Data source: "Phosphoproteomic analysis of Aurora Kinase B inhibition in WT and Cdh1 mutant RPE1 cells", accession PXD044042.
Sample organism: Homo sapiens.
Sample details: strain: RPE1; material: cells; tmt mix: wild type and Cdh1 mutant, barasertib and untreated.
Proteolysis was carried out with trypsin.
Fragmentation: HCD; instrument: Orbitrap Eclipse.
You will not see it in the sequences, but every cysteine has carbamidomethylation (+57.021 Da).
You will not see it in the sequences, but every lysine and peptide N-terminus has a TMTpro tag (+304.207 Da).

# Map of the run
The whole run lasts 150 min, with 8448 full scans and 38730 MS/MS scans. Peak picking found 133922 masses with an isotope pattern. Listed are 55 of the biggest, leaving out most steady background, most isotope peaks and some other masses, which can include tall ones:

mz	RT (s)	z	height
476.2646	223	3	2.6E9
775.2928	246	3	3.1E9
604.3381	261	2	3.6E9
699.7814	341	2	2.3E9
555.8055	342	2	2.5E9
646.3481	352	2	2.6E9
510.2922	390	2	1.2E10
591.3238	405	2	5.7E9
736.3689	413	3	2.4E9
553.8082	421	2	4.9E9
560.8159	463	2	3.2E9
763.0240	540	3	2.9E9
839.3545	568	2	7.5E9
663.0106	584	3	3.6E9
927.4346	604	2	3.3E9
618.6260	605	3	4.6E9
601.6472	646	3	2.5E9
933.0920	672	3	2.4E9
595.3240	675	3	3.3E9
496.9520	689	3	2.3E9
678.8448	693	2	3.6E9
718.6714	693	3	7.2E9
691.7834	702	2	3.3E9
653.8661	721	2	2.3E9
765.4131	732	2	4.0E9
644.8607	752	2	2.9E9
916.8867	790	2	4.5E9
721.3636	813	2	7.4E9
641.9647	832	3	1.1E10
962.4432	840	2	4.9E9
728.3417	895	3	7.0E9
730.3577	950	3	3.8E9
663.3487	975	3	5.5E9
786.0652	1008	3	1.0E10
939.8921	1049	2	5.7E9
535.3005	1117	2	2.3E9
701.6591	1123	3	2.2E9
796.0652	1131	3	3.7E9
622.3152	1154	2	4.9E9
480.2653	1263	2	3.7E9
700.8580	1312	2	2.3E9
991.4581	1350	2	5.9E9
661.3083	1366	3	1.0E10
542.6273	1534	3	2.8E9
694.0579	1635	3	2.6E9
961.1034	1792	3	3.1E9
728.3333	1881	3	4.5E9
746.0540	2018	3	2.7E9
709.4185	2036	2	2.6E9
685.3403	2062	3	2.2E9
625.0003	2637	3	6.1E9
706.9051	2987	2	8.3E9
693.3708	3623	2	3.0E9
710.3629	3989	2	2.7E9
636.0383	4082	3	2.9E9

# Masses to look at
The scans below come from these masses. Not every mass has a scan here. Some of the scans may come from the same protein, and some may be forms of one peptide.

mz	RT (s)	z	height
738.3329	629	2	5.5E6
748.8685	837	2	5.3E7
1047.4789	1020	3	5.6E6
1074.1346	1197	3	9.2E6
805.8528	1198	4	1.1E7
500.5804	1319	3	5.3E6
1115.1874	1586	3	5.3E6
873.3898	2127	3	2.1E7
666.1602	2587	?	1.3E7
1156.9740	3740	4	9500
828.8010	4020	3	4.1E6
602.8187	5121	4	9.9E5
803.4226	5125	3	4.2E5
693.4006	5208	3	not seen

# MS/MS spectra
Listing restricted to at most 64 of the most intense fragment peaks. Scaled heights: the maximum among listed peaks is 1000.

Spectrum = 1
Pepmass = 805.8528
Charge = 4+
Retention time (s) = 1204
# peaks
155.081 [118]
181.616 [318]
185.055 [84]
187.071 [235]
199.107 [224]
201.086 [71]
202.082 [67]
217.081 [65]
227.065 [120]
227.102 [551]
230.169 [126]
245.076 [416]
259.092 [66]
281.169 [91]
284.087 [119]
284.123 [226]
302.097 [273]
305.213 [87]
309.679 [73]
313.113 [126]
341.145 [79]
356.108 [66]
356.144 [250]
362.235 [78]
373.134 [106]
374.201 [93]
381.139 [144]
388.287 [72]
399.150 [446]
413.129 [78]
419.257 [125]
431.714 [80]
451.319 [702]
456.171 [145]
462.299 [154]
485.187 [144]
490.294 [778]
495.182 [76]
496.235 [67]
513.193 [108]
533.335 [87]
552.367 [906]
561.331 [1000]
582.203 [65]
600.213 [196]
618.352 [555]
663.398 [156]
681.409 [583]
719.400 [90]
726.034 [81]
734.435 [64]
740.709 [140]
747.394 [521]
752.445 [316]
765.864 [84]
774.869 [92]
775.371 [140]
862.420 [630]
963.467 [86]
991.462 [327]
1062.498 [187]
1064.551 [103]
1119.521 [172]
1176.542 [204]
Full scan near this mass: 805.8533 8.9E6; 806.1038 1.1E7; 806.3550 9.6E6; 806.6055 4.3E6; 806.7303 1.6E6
Fragment annotation:
* 155.081 = int. GP
* 187.071 = int. GE
* 199.107 = int. PE-CO
* 201.086 = int. EA
* 217.081 = int. ED-CO
* 227.065 = int. ED-H2O
* 227.102 = int. PE
* 245.076 = int. ED
* 259.092 = int. EE
* 284.087 = int. GED-H2O
* 284.123 = int. GPE
* 302.097 = int. GED
* 305.213 = whole tag
* 341.145 = int. GGPE
* 356.144 = int. PEE
* 362.235 = b1
* 373.134 = int. AGED
* 399.150 = int. PEGD
* 419.257 = b2
* 451.319 = y1
* 462.299 = a3
* 485.187 = int. PEEE
* 490.294 = b3
* 533.335 = a4
* 552.367 = y2
* 561.331 = b4
* 600.213 = int. PEEED
* 618.352 = b5
* 663.398 = y3-H2O
* 681.409 = y3
* 719.400 = a6
* 734.435 = y4-H2O
* 747.394 = b6
* 752.445 = y4
* 774.869 = y11-H3PO4++
* 775.371 = y11-H3PO4++ isotope
* 862.420 = b7
* 963.467 = a8
* 991.462 = b8
* 1062.498 = b9
* 1064.551 = y7-H3PO4
* 1119.521 = b10
* 1176.542 = b11
ID: GGAAGEDEAGGPEGDPEEEDS(+79.97)QAETK
Confidence: 99%
Protein: Transforming acidic coiled-coil-containing protein 1 (TACC1, O75410)

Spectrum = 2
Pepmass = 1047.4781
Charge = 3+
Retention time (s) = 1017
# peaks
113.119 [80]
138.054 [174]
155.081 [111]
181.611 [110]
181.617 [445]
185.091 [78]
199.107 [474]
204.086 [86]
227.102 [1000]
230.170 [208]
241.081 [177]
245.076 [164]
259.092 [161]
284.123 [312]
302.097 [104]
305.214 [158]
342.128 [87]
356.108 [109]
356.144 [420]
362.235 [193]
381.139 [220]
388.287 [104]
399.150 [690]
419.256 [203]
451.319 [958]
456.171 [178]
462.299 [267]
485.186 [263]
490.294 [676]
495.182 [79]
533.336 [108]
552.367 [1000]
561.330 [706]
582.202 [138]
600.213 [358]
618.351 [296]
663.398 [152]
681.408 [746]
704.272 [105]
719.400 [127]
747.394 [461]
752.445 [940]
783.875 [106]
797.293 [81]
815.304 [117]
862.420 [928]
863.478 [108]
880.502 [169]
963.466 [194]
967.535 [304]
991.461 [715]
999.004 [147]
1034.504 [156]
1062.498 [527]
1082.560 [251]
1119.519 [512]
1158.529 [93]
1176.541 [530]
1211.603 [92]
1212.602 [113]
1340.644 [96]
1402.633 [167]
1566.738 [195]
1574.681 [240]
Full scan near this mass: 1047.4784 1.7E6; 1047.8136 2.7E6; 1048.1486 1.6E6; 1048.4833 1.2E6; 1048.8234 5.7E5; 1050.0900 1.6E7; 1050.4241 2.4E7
Against scan 1, this peptide measures about 79.97 Da lighter. The peaks in common include that scan's b8, b9, b10, b11, y1, y2, y3 and y4.
Fragment annotation:
* 155.081 = int. GP
* 199.107 = int. PE-CO
* 227.102 = int. PE
* 241.081 = int. EE-H2O
* 245.076 = int. ED
* 259.092 = int. EE
* 284.123 = int. GPE
* 302.097 = int. GED
* 305.214 = whole tag
* 342.128 = int. DPE
* 356.144 = int. PEE
* 362.235 = b1
* 399.150 = int. PEGD
* 419.256 = b2
* 451.319 = y1
* 462.299 = a3
* 485.186 = int. PEEE
* 490.294 = b3
* 533.336 = a4
* 552.367 = y2
* 561.330 = b4
* 600.213 = int. PEEED
* 618.351 = b5
* 663.398 = y3-H2O
* 681.408 = y3
* 719.400 = a6
* 747.394 = b6
* 752.445 = y4
* 783.875 = y11++
* 862.420 = b7
* 863.478 = y5-NH3
* 880.502 = y5
* 963.466 = a8
* 967.535 = y6
* 991.461 = b8
* 1034.504 = a9
* 1062.498 = b9
* 1082.560 = y7
* 1119.519 = b10
* 1158.529 = b11-H2O
* 1176.541 = b11
* 1211.603 = y8
* 1212.602 = y8 isotope
* 1340.644 = y9
* 1402.633 = b13
* 1566.738 = y11
* 1574.681 = b15
ID: GGAAGEDEAGGPEGDPEEEDSQAETK
Confidence: 99%
Protein: Transforming acidic coiled-coil-containing protein 1 (TACC1, O75410)

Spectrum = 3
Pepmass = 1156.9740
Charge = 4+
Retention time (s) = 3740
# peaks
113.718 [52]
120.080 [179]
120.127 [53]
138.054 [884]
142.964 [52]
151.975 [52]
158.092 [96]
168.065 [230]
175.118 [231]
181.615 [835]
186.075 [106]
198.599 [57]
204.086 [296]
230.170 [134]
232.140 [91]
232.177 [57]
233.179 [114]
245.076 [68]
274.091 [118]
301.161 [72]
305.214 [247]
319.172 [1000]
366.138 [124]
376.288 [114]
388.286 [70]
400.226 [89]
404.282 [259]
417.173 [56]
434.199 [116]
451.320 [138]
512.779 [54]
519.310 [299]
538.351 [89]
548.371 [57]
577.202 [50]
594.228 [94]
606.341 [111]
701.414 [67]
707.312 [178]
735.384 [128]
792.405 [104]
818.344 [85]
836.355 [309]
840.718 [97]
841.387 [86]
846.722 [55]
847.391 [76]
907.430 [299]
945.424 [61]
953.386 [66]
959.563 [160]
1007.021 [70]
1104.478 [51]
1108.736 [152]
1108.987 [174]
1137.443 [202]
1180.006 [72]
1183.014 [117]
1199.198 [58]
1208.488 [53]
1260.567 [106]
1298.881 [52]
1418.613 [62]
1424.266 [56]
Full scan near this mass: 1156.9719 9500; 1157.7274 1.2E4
Fragment annotation:
* 120.080 = imm. F
* 158.092 = y1-NH3
* 175.118 = y1
* 232.140 = y2
* 245.076 = int. DE
* 301.161 = y3-H2O
* 305.214 = whole tag
* 319.172 = y3
* 376.288 = a1
* 404.282 = b1
* 417.173 = y4-NH3
* 434.199 = y4
* 519.310 = b2
* 577.202 = y5-NH3
* 594.228 = y5
* 606.341 = b3
* 707.312 = y6
* 735.384 = b4
* 792.405 = b5
* 818.344 = y7-H2O
* 836.355 = y7
* 907.430 = b6
* 1137.443 = y10
ID: VDSEGDFS(+79.97)ENDDAAGDFRS(+79.97)GDEEFKGEDELCDSGR
Confidence: 90%
Protein: A-kinase anchor protein 8 (AKAP8, O43823)

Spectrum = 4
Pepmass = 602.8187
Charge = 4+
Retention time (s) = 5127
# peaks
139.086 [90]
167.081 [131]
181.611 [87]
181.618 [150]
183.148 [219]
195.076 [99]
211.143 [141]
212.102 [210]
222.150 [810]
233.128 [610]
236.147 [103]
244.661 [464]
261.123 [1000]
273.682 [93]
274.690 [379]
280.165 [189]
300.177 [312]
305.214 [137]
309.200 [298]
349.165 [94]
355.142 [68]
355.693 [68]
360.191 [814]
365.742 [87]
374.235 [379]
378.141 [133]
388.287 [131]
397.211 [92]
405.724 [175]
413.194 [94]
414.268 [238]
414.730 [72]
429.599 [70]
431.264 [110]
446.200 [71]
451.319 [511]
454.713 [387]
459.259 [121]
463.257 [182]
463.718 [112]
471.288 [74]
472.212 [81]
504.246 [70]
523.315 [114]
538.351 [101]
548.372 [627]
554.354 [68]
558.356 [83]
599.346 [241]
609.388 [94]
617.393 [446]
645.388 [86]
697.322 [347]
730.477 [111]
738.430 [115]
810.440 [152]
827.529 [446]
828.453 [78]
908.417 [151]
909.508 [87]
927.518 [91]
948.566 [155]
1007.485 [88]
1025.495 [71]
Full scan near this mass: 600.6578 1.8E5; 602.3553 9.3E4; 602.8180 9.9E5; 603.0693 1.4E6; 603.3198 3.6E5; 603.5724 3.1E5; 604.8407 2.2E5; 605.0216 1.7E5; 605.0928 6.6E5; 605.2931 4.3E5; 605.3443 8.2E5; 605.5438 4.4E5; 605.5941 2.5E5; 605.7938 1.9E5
Fragment annotation:
* 274.690 = y2++
* 305.214 = whole tag
* 309.200 = y3-H3PO4++
* 360.191 = int. VPY
* 365.742 = y4-H3PO4++
* 378.141 = int. PLS(+79.97)
* 405.724 = y4-H2O++
* 414.268 = y5-H3PO4++
* 414.730 = y4++
* 451.319 = y1
* 459.259 = int. VPYV
* 463.257 = y5++
* 471.288 = b2-H3PO4
* 472.212 = b1
* 548.372 = y2
* 599.346 = b3-H3PO4
* 617.393 = y3-H3PO4
* 697.322 = b3
* 730.477 = y4-H3PO4
* 810.440 = y4-H2O
* 827.529 = y5-H3PO4
* 828.453 = y4
* 908.417 = b5-H2O
* 927.518 = b6-H3PO4
* 1007.485 = b6-H2O
* 1025.495 = b6
ID: S(+79.97)PQQTVPYVVPLS(+79.97)PK
Confidence: 99%
Protein: Sex comb on midleg-like protein 2 (SCML2, Q9UQR0)

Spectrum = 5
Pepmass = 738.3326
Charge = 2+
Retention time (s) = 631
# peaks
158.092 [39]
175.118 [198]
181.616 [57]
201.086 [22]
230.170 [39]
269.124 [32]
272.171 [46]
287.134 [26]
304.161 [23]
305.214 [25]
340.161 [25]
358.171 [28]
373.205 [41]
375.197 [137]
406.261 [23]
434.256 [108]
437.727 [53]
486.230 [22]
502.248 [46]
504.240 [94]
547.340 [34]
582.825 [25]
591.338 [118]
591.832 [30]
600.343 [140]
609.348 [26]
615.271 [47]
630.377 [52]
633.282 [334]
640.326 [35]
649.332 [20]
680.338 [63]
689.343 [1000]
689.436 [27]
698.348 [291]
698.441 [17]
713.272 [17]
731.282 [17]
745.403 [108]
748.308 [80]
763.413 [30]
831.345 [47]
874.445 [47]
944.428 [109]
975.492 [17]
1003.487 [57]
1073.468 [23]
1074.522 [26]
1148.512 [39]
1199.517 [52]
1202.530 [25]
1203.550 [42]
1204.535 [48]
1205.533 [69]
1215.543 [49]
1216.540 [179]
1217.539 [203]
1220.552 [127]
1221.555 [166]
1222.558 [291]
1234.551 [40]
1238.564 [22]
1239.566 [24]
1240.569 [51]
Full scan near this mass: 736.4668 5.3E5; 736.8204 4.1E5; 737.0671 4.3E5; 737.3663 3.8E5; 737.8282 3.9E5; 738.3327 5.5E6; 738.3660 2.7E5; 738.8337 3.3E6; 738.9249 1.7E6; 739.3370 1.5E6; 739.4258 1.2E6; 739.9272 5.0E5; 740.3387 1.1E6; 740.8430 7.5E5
Fragment annotation:
* 158.092 = y1-NH3
* 175.118 = y1
* 201.086 = int. EA
* 287.134 = y2-NH3
* 304.161 = y2
* 305.214 = whole tag
* 358.171 = y3-NH3
* 375.197 = y3
* 406.261 = a1
* 434.256 = b1
* 486.230 = y4-H2O
* 504.240 = y4
* 547.340 = b2
* 615.271 = y5-H2O
* 630.377 = b3-H3PO4
* 633.282 = y5
* 689.343 = precursor-H3PO4++
* 731.282 = y6-NH3
* 745.403 = b4-H3PO4
* 748.308 = y6
* 831.345 = y7-H3PO4
* 874.445 = b5-H3PO4
* 944.428 = y8-H3PO4
* 1003.487 = b6-H3PO4
* 1074.522 = b7-H3PO4
ID: ELT(+79.97)DEEAER
Confidence: 99%
Protein: Nuclear migration protein nudC (NUDC, Q9Y266)

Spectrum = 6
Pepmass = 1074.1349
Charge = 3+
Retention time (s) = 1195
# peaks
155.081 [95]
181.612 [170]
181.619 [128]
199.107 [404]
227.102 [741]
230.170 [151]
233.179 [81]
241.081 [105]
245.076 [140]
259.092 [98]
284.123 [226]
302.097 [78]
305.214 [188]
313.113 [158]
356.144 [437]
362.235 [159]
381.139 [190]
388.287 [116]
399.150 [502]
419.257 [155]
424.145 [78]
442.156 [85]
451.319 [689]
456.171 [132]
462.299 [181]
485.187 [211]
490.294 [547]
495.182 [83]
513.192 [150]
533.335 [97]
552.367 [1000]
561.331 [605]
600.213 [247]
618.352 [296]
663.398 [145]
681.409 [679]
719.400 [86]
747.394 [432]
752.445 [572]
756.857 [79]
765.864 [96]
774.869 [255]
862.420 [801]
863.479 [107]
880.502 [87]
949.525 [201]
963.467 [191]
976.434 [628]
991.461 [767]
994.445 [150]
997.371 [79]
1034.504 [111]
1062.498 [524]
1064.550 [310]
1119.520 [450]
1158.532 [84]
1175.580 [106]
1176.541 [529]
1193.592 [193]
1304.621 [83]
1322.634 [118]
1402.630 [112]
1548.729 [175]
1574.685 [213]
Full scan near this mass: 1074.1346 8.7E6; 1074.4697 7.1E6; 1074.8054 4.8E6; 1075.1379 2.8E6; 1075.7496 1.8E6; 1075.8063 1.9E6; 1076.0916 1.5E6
The same neutral mass as scan 1, in a different charge state and at about the same time. The peaks in common include scan 1's b8, b9, b10, b11, y1, y2, y3 and y4.
Fragment annotation:
* 155.081 = int. GP
* 199.107 = int. PE-CO
* 227.102 = int. PE
* 241.081 = int. EE-H2O
* 245.076 = int. ED
* 259.092 = int. EE
* 284.123 = int. GPE
* 302.097 = int. GED
* 305.214 = whole tag
* 356.144 = int. PEE
* 362.235 = b1
* 399.150 = int. PEGD
* 419.257 = b2
* 451.319 = y1
* 462.299 = a3
* 485.187 = int. PEEE
* 490.294 = b3
* 533.335 = a4
* 552.367 = y2
* 561.331 = b4
* 600.213 = int. PEEED
* 618.352 = b5
* 663.398 = y3-H2O
* 681.409 = y3
* 719.400 = a6
* 747.394 = b6
* 752.445 = y4
* 774.869 = y11-H3PO4++
* 862.420 = b7
* 863.479 = y5-NH3
* 880.502 = y5
* 949.525 = y6-H3PO4
* 963.467 = a8
* 991.461 = b8
* 1034.504 = a9
* 1062.498 = b9
* 1064.550 = y7-H3PO4
* 1119.520 = b10
* 1158.532 = b11-H2O
* 1176.541 = b11
* 1193.592 = y8-H3PO4
* 1322.634 = y9-H3PO4
* 1402.630 = b13
* 1548.729 = y11-H3PO4
* 1574.685 = b15
ID: GGAAGEDEAGGPEGDPEEEDS(+79.97)QAETK
Confidence: 99%
Protein: Transforming acidic coiled-coil-containing protein 1 (TACC1, O75410)

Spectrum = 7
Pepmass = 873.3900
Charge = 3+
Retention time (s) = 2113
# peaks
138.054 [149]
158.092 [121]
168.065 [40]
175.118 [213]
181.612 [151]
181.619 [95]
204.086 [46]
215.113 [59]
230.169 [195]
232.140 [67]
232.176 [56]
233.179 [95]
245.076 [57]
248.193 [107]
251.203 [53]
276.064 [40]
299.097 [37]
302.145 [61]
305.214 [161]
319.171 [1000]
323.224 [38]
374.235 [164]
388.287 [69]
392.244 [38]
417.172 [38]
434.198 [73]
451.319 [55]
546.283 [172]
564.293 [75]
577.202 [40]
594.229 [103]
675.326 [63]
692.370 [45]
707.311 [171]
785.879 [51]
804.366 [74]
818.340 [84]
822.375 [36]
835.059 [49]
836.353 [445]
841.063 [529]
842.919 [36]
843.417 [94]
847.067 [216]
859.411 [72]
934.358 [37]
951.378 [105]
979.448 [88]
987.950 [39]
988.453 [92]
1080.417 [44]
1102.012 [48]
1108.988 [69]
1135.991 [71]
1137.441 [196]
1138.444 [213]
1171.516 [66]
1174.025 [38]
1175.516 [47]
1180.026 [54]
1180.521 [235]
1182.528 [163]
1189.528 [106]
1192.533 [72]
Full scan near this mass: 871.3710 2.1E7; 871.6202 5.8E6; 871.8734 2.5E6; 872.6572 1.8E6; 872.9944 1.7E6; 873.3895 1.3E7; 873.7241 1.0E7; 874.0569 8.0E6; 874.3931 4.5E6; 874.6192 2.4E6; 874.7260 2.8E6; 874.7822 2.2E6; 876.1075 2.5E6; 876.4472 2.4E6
Relative to scan 3, the neutral mass is about 2006.72 Da lighter. Shared peaks include scan 3's y1, y2, y3, y4, y5, y6, y7 and y10.
Fragment annotation:
* 158.092 = y1-NH3
* 175.118 = y1
* 215.113 = y2-NH3
* 232.140 = y2
* 245.076 = int. DE
* 276.064 = int. CD
* 302.145 = y3-NH3
* 305.214 = whole tag
* 319.171 = y3
* 417.172 = y4-NH3
* 434.198 = y4
* 546.283 = b3-H3PO4
* 577.202 = y5-NH3
* 594.229 = y5
* 675.326 = b4-H3PO4
* 692.370 = b7-H3PO4++
* 707.311 = y6
* 804.366 = b5-H3PO4
* 818.340 = y7-H2O
* 836.353 = y7
* 842.919 = b10-H3PO4++
* 934.358 = y8-NH3
* 951.378 = y8
* 987.950 = y14++
* 1080.417 = y9
* 1137.441 = y10
* 1138.444 = y10 isotope
ID: S(+79.97)GDEEFKGEDELCDSGR
Confidence: 99%
Protein: A-kinase anchor protein 8 (AKAP8, O43823)

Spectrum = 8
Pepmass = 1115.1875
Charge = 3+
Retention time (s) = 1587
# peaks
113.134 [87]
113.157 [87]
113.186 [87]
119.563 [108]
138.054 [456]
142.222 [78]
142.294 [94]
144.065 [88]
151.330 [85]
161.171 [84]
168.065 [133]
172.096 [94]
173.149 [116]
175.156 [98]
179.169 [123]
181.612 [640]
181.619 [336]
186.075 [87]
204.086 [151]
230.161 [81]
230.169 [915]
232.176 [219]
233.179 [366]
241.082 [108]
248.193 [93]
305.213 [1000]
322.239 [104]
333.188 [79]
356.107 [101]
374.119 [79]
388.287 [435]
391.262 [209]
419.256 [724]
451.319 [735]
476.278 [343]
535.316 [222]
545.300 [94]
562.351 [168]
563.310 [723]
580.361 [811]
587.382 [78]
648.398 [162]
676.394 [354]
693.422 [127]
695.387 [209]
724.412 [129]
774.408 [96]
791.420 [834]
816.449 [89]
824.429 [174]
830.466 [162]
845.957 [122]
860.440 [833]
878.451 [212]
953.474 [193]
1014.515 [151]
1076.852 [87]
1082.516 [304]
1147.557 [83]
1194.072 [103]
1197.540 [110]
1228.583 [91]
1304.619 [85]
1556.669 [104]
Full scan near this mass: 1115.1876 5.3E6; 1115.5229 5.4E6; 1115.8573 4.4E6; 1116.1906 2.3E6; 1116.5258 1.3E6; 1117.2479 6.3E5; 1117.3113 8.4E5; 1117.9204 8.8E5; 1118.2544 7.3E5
Fragment annotation:
* 305.213 = whole tag
* 356.107 = int. EED-H2O
* 374.119 = int. EED
* 391.262 = a1
* 419.256 = b1
* 451.319 = y1
* 476.278 = b2
* 535.316 = a3
* 545.300 = b3-H2O
* 562.351 = y2-H2O
* 563.310 = b3
* 580.361 = y2
* 587.382 = int. PGK
* 648.398 = a4
* 676.394 = b4
* 695.387 = y3
* 791.420 = b5
* 824.429 = y4
* 830.466 = int. PGKQD
* 860.440 = b6-H3PO4
* 953.474 = y5
* 1014.515 = b8-H3PO4
* 1082.516 = y6
* 1197.540 = y7
* 1556.669 = y10
ID: NGSLDS(+79.97)PGKQDTEEDEEEDEK
Confidence: 55%
Not ruled out: NGSLDSPGKQDT(+79.97)EEDEEEDEK (45%)
The doubt is over which residue is modified.
Protein: Nuclear migration protein nudC (NUDC, Q9Y266)

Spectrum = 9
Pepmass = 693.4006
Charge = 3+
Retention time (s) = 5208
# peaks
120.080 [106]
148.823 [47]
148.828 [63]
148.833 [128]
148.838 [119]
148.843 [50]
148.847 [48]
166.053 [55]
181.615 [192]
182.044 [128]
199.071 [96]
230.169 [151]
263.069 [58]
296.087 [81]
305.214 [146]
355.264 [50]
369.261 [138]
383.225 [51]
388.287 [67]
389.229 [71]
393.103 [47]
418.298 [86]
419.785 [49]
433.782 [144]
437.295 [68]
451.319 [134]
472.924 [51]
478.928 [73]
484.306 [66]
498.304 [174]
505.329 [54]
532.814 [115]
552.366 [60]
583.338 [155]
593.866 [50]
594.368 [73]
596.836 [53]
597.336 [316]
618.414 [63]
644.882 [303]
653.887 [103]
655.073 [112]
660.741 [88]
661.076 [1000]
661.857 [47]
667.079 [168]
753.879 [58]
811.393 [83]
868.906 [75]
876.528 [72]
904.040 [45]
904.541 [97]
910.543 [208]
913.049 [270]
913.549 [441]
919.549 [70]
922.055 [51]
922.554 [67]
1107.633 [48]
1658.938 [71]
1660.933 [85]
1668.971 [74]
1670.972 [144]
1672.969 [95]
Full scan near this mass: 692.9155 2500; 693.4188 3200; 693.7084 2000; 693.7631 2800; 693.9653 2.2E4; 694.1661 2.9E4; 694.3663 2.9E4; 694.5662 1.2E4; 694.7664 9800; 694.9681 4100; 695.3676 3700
Fragment annotation:
* 120.080 = imm. F
* 305.214 = whole tag
* 418.298 = b1
* 437.295 = b5++
* 451.319 = y1
* 505.329 = b2
* 552.366 = y2
* 593.866 = b8-H3PO4++
* 594.368 = b8-H3PO4++ isotope
* 618.414 = b3
* 660.741 = precursor-H3PO4+++
* 1107.633 = y7-H3PO4
ID: ISIVRPFS(+79.97)IETK
Confidence: 90%
Protein: Transforming acidic coiled-coil-containing protein 1 (TACC1, O75410)

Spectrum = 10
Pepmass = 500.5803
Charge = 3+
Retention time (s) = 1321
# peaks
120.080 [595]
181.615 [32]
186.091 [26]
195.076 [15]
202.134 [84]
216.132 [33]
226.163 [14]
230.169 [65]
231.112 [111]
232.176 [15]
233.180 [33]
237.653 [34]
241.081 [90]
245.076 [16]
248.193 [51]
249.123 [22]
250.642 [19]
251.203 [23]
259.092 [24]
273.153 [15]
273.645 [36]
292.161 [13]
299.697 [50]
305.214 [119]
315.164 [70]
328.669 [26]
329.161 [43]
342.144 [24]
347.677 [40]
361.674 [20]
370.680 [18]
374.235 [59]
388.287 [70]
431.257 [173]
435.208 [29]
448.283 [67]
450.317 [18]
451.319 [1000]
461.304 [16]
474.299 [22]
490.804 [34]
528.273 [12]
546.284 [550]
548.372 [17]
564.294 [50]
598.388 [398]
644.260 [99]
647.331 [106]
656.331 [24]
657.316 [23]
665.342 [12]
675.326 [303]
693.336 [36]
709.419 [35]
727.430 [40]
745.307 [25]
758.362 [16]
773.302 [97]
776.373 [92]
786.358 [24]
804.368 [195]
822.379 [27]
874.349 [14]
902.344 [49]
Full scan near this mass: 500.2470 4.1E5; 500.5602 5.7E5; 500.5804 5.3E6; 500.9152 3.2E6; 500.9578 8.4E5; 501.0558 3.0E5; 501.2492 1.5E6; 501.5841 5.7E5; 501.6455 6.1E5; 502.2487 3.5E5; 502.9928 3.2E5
Fragment annotation:
* 120.080 = imm. F
* 226.163 = y1++
* 241.081 = int. EE-H2O
* 245.076 = int. DE
* 259.092 = int. EE
* 299.697 = y2++
* 305.214 = whole tag
* 431.257 = b2-H3PO4
* 451.319 = y1
* 546.284 = b3-H3PO4
* 598.388 = y2
* 644.260 = b3
* 675.326 = b4-H3PO4
* 709.419 = y3-H2O
* 727.430 = y3
* 745.307 = a4
* 773.302 = b4
* 804.368 = b5-H3PO4
* 874.349 = a5
* 902.344 = b5
ID: S(+79.97)GDEEFK
Confidence: 99%
Protein: A-kinase anchor protein 8 (AKAP8, O43823)

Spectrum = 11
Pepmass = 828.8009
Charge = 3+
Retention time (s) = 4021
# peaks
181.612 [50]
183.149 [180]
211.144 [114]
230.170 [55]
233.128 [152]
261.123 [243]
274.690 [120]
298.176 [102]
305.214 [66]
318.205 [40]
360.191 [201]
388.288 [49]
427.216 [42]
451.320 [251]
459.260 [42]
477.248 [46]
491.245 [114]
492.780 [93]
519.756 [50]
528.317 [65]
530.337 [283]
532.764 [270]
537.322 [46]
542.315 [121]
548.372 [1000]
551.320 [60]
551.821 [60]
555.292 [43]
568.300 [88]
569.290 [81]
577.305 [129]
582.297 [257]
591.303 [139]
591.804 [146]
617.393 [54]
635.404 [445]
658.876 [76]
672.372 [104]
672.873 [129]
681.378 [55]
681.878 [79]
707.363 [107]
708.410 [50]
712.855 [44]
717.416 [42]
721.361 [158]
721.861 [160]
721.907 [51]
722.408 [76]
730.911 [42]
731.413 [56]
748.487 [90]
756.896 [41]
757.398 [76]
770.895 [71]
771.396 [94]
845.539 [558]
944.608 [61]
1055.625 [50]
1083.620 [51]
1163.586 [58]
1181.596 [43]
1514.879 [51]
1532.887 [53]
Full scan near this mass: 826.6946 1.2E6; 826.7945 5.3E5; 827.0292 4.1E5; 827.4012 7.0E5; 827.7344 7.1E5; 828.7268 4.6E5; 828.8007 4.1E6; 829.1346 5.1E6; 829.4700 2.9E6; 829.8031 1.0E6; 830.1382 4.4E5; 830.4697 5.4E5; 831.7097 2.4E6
Against scan 4, this peptide measures about 76.14 Da heavier. Shared peaks include that scan's y1, y2 and y2++.
Fragment annotation:
* 183.149 = int. PL-CO
* 211.144 = int. PL
* 233.128 = int. PY-CO
* 261.123 = int. PY
* 274.690 = y2++
* 298.176 = int. TVP
* 305.214 = whole tag
* 318.205 = y3++
* 360.191 = int. VPY
* 427.216 = b4++
* 451.320 = y1
* 459.260 = int. VPYV
* 491.245 = b5++
* 492.780 = b6-H3PO4++
* 530.337 = b2-H3PO4
* 532.764 = b6-H2O++
* 542.315 = b7-H3PO4++
* 548.372 = y2
* 582.297 = b7-H2O++
* 591.303 = b7++
* 591.804 = b7++ isotope
* 617.393 = y3-H2O
* 635.404 = y3
* 672.372 = b9-H3PO4++
* 672.873 = b9-H3PO4++ isotope
* 721.361 = b9++
* 721.861 = b9++ isotope
* 721.907 = b10-H3PO4++
* 722.408 = b10-H3PO4++ isotope
* 748.487 = y4
* 770.895 = b10++
* 771.396 = b10++ isotope
* 845.539 = y5
* 944.608 = y6
* 1083.620 = b7-H3PO4
* 1163.586 = b7-H2O
* 1181.596 = b7
ID: RS(+79.97)PQQTVPYVVPLSPK
Confidence: 99%
Protein: Sex comb on midleg-like protein 2 (SCML2, Q9UQR0)

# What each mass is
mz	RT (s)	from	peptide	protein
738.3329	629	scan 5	ELT(+79.97)DEEAER	NUDC
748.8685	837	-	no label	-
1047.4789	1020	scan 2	GGAAGEDEAGGPEGDPEEEDSQAETK	TACC1
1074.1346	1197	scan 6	GGAAGEDEAGGPEGDPEEEDS(+79.97)QAETK	TACC1
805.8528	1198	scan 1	GGAAGEDEAGGPEGDPEEEDS(+79.97)QAETK	TACC1
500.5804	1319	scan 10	S(+79.97)GDEEFK	AKAP8
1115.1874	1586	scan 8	NGSLDS(+79.97)PGKQDTEEDEEEDEK (site uncertain)	NUDC
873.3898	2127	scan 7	S(+79.97)GDEEFKGEDELCDSGR	AKAP8
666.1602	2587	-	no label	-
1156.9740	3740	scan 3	VDSEGDFS(+79.97)ENDDAAGDFRS(+79.97)GDEEFKGEDELCDSGR	AKAP8
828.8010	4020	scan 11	RS(+79.97)PQQTVPYVVPLSPK	SCML2
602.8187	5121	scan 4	S(+79.97)PQQTVPYVVPLS(+79.97)PK	SCML2
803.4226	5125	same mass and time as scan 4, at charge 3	S(+79.97)PQQTVPYVVPLS(+79.97)PK	SCML2
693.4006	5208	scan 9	ISIVRPFS(+79.97)IETK	TACC1

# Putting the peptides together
- Scans 1, 2, 6 and 9: 2 peptides of Transforming acidic coiled-coil-containing protein 1 (TACC1, O75410). These scans cover residues 24-49 and 146-157 of its 805 residues.
- Scans 3, 7 and 10: 3 peptides of A-kinase anchor protein 8 (AKAP8, O43823). These scans cover residues 321-355 of its 692 residues.
- Scans 4 and 11: 2 peptides of Sex comb on midleg-like protein 2 (SCML2, Q9UQR0). These scans cover residues 498-513 of its 700 residues.
- Scans 5 and 8: 2 peptides of Nuclear migration protein nudC (NUDC, Q9Y266). These scans cover residues 106-114 and 134-154 of its 331 residues.